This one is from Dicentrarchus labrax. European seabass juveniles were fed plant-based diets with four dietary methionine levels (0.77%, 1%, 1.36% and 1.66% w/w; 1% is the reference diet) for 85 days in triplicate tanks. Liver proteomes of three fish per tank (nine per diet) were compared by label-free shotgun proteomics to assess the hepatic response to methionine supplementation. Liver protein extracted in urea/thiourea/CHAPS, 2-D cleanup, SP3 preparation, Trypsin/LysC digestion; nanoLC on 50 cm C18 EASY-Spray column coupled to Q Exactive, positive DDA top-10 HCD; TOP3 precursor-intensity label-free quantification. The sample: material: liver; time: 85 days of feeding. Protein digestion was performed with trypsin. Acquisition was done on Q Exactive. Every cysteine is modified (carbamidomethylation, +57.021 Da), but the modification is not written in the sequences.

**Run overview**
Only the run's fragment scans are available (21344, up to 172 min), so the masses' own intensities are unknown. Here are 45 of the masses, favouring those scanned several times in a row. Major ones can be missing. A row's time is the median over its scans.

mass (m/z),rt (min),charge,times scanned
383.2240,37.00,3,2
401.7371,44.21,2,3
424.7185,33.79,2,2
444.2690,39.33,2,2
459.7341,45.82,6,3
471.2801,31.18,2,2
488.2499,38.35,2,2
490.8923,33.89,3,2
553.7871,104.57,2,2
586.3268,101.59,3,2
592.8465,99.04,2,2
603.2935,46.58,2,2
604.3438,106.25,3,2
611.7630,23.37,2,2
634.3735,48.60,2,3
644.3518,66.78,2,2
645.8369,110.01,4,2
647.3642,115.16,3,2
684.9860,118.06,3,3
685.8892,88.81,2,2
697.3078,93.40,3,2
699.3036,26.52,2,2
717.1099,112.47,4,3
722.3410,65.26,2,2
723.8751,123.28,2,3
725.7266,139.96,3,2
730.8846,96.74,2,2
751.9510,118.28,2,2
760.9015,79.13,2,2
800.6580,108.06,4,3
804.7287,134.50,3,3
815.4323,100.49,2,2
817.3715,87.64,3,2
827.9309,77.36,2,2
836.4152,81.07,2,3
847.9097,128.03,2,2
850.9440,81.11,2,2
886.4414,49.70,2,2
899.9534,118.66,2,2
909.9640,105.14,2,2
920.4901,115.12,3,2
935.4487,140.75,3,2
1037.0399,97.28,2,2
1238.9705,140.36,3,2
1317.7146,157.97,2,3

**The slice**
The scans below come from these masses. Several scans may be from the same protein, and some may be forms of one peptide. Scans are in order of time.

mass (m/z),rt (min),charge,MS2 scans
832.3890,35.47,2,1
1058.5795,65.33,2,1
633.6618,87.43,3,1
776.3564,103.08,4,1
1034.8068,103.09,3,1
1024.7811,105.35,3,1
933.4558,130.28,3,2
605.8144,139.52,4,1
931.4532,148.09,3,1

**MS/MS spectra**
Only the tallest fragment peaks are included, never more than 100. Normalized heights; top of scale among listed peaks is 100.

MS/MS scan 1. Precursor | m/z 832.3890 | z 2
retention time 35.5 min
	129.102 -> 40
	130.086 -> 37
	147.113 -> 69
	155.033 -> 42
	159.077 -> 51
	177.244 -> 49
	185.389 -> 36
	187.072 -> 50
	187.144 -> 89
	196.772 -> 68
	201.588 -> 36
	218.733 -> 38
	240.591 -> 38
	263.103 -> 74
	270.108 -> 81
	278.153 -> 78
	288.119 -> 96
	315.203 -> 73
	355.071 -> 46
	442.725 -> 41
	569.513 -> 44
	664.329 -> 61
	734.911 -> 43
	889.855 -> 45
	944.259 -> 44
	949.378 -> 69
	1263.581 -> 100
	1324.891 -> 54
Identified fragments:
1263.58,y12
288.12,b3
270.11,b3-18
315.20,y3
147.11,y1
664.33,y6
159.08,a2
187.07,b2
129.10,y1-18
130.09,y1-17
Matches:
1. GETISGGNFHGEYPAK [0.90]
From: Histidine ammonia-lyase (hal, A0A8C4IAH0)

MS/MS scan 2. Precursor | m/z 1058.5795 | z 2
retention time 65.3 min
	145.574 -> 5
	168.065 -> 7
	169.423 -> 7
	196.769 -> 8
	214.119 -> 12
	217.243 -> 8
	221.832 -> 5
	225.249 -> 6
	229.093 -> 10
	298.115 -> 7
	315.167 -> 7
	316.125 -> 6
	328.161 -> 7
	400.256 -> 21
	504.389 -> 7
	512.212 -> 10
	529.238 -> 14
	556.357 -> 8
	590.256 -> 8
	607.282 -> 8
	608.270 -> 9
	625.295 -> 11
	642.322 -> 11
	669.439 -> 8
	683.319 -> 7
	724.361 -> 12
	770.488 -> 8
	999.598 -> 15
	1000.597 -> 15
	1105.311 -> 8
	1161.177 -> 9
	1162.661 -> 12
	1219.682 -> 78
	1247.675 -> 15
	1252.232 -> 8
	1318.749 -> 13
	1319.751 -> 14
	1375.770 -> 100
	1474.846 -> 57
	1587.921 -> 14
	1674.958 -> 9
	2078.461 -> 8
Identified fragments:
1375.77,y13
1219.68,y11
1474.85,y14
400.26,y4
1000.60,y9 M+1
999.60,y9
529.24,b5
1587.92,y15
1319.75,y12 M+1
1318.75,y12
724.36,b7-17
214.12,b2
1162.66,y10
625.30,b6-17
642.32,b6
512.21,b5-17
229.09,internal NN
1674.96,y16
556.36,y5
770.49,y7
669.44,y6
328.16,b3
298.12,internal NNS-18
315.17,internal NSL
316.13,internal NNS
Matches:
1. VNNNSLVGVGYTQTLRPGVK [0.99]
From: Non-selective voltage-gated ion channel VDAC2 (vdac2, A0A8C4GVP1)

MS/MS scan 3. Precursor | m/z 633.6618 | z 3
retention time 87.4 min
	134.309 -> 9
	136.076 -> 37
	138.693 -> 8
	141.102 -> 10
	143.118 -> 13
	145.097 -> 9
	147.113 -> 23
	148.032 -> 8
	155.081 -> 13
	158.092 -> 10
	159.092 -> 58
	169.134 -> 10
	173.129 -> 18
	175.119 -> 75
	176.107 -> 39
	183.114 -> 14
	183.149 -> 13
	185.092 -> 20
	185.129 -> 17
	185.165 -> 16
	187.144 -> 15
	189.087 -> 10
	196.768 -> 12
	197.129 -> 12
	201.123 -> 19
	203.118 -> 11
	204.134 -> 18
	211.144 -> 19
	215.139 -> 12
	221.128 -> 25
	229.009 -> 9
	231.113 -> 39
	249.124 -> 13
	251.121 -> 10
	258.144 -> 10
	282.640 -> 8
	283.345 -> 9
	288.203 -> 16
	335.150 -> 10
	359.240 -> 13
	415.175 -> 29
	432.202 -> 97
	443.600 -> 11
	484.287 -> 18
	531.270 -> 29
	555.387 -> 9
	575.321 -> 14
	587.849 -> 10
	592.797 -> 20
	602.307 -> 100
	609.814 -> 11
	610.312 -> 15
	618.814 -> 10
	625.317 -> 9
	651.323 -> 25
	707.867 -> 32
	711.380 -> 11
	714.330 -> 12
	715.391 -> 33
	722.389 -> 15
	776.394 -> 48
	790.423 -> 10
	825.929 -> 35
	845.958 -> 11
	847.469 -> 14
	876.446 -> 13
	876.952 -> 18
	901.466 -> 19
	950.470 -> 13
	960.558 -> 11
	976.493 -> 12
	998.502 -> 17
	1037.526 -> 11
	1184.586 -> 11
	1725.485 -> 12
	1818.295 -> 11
Identified fragments:
602.31,y5
432.20,y3
175.12,y1
159.09,W immonium
776.39,y12(2+)
231.11,b2-18
825.93,y13(2+)
715.39,y6
707.87,y11(2+)
531.27,y4
415.18,y3-17
651.32,y10(2+)
221.13,a2
592.80,b9(2+)
201.12,internal TV
901.47,y7
173.13,internal TV-28
876.95,y14(2+) M+1
185.13,internal LA
998.50,b8
183.11,internal TV-18
876.45,y14(2+)
249.12,b2
197.13,internal VP
1184.59,b9
158.09,y1-17
169.13,internal VP-28
335.15,y2
Matches:
1. FTVHIRDEWLAVPCR [0.99]
From: Histidine ammonia-lyase (hal, A0A8C4IAH0)

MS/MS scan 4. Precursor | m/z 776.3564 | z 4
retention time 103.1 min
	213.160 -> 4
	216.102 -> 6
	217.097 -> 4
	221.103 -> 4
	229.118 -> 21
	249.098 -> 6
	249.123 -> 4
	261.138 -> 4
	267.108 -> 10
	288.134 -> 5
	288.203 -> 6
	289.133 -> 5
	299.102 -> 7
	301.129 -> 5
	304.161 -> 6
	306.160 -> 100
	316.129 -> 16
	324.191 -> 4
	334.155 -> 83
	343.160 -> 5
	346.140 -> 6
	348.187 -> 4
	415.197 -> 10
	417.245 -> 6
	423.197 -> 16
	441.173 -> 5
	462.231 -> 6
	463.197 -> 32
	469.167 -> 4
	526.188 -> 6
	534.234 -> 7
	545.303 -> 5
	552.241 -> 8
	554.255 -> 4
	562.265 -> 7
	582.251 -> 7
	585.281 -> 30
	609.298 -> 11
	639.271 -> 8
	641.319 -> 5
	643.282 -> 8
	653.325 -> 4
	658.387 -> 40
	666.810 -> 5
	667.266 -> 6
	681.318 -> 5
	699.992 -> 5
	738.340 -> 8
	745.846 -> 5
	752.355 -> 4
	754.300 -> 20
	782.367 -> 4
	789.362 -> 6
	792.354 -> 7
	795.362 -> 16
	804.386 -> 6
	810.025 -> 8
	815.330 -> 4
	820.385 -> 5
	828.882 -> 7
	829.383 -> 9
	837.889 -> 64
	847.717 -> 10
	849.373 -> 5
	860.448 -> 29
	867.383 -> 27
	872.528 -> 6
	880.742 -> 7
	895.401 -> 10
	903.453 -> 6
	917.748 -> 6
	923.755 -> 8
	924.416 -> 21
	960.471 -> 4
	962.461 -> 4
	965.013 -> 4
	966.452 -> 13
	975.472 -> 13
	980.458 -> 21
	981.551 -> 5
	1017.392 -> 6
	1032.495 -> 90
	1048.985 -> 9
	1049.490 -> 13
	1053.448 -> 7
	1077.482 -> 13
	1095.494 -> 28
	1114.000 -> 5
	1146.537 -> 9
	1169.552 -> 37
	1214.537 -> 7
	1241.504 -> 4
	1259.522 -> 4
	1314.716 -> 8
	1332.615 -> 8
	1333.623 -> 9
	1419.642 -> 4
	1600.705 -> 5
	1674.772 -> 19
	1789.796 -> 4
Identified fragments:
306.16,a2
1032.50,y9
334.16,b2
837.89,y15(2+)
658.39,y5
1169.55,y10
463.20,b3
585.28,y10(2+)
860.45,y7
229.12,internal EV
980.46,y18(2+)
1674.77,y15
316.13,internal WE
423.20,internal HGID
975.47,y8
1049.49,y19(2+) M+1
895.40,y16(2+)
415.20,internal WEV
267.11,internal EH
847.72,y23(3+)
829.38,y15-17(2+)
1333.62,y11 M+1
1048.99,y19(2+)
1332.62,y11
810.03,y22(3+)
643.28,internal PSGTYH
923.76,y25(3+)
562.27,b4
1214.54,y22(2+)
828.88,y15-18(2+)
880.74,y24(3+)
417.25,y3
789.36,y14(2+)
249.10,internal EH-18
304.16,y2
745.85,y13(2+)
343.16,internal PSGT
288.13,internal WE-28
666.81,y11(2+)
545.30,y4
301.13,internal YH
469.17,internal SDEH
1789.80,y16
213.16,internal VI
Matches:
1. FWEVISDEHGIDPSGTYHGDSDLQLER [0.99]
From: a variant or close relative of Tubulin beta chain (tubb2b, A0A8P4FVI1)
Probable second peptide in the scan: AFVHWYVGEGMEEGEFSEAR/3 at m/z 777.34, with y4 462.23, y5 609.30, b5 641.32, y6 738.34, y7 795.36, b6 804.39, b7 903.45, b8 960.47, y9 1053.45, b10 1146.54, y11 1241.50

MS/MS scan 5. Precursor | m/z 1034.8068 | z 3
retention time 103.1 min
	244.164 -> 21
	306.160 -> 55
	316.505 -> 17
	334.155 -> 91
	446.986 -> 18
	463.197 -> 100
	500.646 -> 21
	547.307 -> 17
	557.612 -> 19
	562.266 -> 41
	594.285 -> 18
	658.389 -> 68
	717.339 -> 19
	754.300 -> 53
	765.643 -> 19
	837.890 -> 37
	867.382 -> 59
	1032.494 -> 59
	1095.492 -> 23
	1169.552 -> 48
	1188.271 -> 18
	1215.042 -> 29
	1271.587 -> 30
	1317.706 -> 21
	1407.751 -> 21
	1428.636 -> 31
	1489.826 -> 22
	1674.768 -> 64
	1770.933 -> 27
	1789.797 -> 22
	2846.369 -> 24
The same neutral mass as scan 4, in a different charge state and at about the same time. Recurring here: that scan's b3, b4, y5, y9, y10, y15, y15(2+) and y16.
Identified fragments:
463.20,b3
334.16,b2
658.39,y5
1674.77,y15
1032.49,y9
306.16,a2
1169.55,y10
562.27,b4
837.89,y15(2+)
1428.64,b12
1789.80,y16
717.34,y12(2+)
Matches:
1. FWEVISDEHGIDPSGTYHGDSDLQLER [0.90]
From: a variant or close relative of Tubulin beta chain (tubb2b, A0A8P4FVI1)

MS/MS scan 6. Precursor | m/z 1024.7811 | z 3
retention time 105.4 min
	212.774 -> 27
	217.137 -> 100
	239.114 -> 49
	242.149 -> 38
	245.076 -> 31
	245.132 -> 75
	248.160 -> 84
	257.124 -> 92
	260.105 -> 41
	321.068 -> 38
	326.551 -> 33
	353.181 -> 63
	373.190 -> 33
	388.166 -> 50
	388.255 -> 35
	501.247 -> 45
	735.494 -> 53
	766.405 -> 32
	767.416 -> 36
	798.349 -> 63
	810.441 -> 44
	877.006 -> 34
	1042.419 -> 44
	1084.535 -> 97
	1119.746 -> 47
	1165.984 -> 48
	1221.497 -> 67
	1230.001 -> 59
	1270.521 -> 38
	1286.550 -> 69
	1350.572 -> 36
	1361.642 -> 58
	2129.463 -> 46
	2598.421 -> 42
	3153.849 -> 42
Identified fragments:
217.14,a2
257.12,internal QQ
248.16,y2
245.13,b2
1286.55,y20(2+)
1221.50,y19-17(2+)
798.35,y6
1230.00,y19(2+)
388.17,internal MQQ
1165.98,y18(2+)
501.25,b4
1042.42,y8
260.11,internal MQ
242.15,internal QL
1270.52,y10
1350.57,y21(2+)
373.19,b3
245.08,internal DE
Matches:
1. LMQQLQDLEECREELDEDEYEETK [0.90]
From: Leucine zipper and CTNNBIP1 domain containing (lzic, A0A8P4KFA3)

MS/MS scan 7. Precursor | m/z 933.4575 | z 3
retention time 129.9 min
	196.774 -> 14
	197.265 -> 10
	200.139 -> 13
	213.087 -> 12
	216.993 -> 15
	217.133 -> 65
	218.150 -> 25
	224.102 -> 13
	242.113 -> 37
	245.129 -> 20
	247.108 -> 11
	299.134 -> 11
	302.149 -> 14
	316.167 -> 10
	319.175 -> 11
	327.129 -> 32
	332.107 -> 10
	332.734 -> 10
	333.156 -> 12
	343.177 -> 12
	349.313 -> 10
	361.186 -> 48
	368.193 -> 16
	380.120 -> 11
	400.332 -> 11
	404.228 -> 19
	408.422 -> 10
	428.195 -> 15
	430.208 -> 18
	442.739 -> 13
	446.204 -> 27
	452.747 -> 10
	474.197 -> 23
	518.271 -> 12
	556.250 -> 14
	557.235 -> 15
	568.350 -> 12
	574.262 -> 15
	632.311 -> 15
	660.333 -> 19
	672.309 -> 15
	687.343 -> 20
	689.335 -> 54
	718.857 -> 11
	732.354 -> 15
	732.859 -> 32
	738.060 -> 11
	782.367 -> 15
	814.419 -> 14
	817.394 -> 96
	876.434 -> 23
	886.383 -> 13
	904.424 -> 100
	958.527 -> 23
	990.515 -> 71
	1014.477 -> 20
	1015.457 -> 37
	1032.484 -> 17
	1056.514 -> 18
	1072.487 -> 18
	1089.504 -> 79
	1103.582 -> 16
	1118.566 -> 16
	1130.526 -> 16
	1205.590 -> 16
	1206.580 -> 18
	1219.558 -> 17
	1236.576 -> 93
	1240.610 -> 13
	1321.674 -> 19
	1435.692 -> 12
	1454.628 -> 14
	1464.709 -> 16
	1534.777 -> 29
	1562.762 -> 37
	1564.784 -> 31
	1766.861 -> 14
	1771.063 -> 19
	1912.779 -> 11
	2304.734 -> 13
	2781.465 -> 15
Identified fragments:
904.42,y9
817.39,y8
1236.58,y12
1089.50,y11
990.52,b9
217.13,internal PF-28
689.34,y6
361.19,internal NFV
1015.46,y10-17
1562.76,b14
242.11,b3
732.86,y14-18(2+)
327.13,internal PDN
1534.78,a14
446.20,b5
218.15,y2
474.20,internal PDNF
687.34,b7
245.13,internal PF
1014.48,y10-18
404.23,y3
1072.49,y11-17
1056.51,y19(2+)
430.21,internal PFGQ
1032.48,y10
1219.56,y12-17
1205.59,y22(2+)
1464.71,y14-18
557.24,b6-17
574.26,b6
672.31,y6-17
428.20,b5-18
632.31,y5
732.35,b13(2+)
1766.86,b16
556.25,b6-18
302.15,internal GPF
200.14,y2-18
224.10,b3-18
518.27,y4
333.16,internal FGQ
213.09,internal PD
Matches:
1. SGPFGQLFRPDNFVFGQSGAGNNWAK [0.50]
2. SGPFGQIFRPDNFVFGQSGAGNNWAK [0.50]
From: a variant or close relative of Tubulin beta chain (tubb2b, A0A8P4FVI1)

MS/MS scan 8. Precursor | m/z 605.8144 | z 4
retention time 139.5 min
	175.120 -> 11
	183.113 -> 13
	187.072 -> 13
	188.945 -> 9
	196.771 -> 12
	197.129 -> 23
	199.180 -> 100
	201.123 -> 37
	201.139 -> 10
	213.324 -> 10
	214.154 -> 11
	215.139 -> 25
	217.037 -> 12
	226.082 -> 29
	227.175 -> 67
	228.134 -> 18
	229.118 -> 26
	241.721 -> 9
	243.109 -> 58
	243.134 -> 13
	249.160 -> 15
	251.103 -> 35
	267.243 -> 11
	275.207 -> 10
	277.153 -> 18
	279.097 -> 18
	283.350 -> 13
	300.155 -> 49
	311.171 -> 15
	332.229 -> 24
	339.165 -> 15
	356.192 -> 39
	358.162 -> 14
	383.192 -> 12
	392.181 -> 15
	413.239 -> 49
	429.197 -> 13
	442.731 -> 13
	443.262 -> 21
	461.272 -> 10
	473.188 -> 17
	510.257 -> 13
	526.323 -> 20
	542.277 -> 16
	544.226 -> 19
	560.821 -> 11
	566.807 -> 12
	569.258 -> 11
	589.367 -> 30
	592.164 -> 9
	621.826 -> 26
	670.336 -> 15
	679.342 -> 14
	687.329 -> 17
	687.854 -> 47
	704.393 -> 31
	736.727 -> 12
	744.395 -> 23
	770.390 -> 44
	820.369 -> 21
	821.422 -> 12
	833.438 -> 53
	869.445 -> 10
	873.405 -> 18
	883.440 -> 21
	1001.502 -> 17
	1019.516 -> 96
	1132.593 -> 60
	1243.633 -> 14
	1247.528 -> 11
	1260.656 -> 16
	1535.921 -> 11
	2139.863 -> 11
Identified fragments:
199.18,a2
1019.52,y8
227.18,b2
1132.59,y9
243.11,internal NQ
833.44,y7
300.16,internal LAD
413.24,b4
687.85,y11(2+)
770.39,b7
356.19,internal LNQ
201.12,internal DL-28
251.10,internal DY-28
704.39,y6
589.37,y5
621.83,y10-18(2+)
229.12,internal DL
215.14,internal LE-28
332.23,y3
197.13,y5(3+)
744.40,y12(2+)
443.26,y4-18
883.44,y14(2+)
526.32,b5
279.10,internal DY
277.15,internal YL
228.13,internal LN
1001.50,y8-18
473.19,internal DLED
1260.66,y10
392.18,internal DYL
249.16,internal YL-28
358.16,internal DLE
1243.63,y10-17
679.34,y11-17(2+)
243.13,internal LE
510.26,y8(2+)
187.07,internal AD
429.20,internal ADLE
566.81,y9(2+)
461.27,y4
275.21,y2
Matches:
1. LLADLEDYLNQLWEDKEGKK [0.99]
From: Eukaryotic translation initiation factor 3 subunit C (EIF3C, E6ZH39)

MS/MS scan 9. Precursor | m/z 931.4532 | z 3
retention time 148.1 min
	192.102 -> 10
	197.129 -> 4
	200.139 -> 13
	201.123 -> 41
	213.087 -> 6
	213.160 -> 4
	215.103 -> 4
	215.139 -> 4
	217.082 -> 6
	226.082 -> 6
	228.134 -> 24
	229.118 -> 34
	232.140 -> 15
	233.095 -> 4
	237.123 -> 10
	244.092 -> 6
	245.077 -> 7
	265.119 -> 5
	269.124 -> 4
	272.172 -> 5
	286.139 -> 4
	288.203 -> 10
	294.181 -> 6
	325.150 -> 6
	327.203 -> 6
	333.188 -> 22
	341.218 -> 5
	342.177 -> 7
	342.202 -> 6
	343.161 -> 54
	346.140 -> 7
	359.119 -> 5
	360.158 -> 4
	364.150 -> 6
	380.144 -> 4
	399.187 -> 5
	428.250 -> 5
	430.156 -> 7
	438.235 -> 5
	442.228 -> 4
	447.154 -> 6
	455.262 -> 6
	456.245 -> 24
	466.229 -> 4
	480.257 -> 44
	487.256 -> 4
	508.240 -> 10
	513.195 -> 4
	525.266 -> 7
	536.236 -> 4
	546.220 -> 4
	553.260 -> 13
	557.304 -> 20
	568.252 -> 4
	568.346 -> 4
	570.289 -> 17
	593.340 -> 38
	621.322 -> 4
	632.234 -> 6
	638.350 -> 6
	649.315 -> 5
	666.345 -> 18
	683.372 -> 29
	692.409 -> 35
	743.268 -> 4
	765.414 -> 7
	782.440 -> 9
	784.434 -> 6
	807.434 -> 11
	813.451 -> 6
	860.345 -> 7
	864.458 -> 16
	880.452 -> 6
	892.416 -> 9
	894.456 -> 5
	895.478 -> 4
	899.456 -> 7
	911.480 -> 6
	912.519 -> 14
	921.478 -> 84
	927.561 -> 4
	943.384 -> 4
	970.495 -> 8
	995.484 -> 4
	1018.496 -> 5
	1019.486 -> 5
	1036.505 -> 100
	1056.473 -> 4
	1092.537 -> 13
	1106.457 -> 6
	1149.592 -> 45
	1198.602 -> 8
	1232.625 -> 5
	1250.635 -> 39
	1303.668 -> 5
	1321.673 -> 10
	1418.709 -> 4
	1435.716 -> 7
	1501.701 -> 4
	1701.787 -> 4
Identified fragments:
1036.51,y10
921.48,y9
343.16,b3
1149.59,y11
480.26,y4
201.12,a2
1250.64,y12
593.34,y5
692.41,y6
229.12,b2
683.37,b6
456.25,b4
228.13,internal LN
333.19,y3
666.35,b6-17
570.29,b5
864.46,y8
232.14,y2
553.26,b5-17
200.14,internal LN-28
807.43,y7
1321.67,y13
782.44,b7
1435.72,y14
765.41,b7-17
430.16,internal ADEN
342.18,internal NLN
245.08,internal DE
911.48,b8
217.08,internal DE-28
455.26,internal LNLN
327.20,internal NIV
325.15,b3-18
342.20,internal IVE
244.09,internal EN
226.08,internal EN-18
447.15,internal EMAD
1018.50,y10-18
428.25,a4
438.24,b4-18
894.46,b8-17
1303.67,y13-18
359.12,internal DEN
341.22,internal LNL
1232.63,y12-18
1019.49,y10-17
286.14,internal LDG
213.16,internal IV
360.16,internal VEM
197.13,internal TL-18
215.14,internal TL
215.10,internal DV
Matches:
1. DLNLNIVEMADENATLDGGDVLFTGR [0.99]
From: Dimethylarginine dimethylaminohydrolase 1 (ddah1, A0A8C4HNV5)

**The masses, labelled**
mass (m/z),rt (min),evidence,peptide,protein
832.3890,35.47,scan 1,GETISGGNFHGEYPAK,hal
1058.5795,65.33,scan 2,VNNNSLVGVGYTQTLRPGVK,vdac2
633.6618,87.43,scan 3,FTVHIRDEWLAVPCR,hal
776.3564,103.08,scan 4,FWEVISDEHGIDPSGTYHGDSDLQLER,a variant or close relative of tubb2b
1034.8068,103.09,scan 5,FWEVISDEHGIDPSGTYHGDSDLQLER,a variant or close relative of tubb2b
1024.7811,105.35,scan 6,LMQQLQDLEECREELDEDEYEETK,lzic
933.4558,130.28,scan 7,SGPFGQLFRPDNFVFGQSGAGNNWAK (I or L uncertain),a variant or close relative of tubb2b
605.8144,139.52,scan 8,LLADLEDYLNQLWEDKEGKK,EIF3C
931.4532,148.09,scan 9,DLNLNIVEMADENATLDGGDVLFTGR,ddah1

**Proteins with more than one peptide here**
- Scans 1 and 3: 2 peptides of Histidine ammonia-lyase (hal, A0A8C4IAH0). These scans cover residues 4-18 and 436-451 of its 654 residues.
- Scans 4, 5 and 7: 2 peptides of Tubulin beta chain (tubb2b, A0A8P4FVI1) or of its close relatives.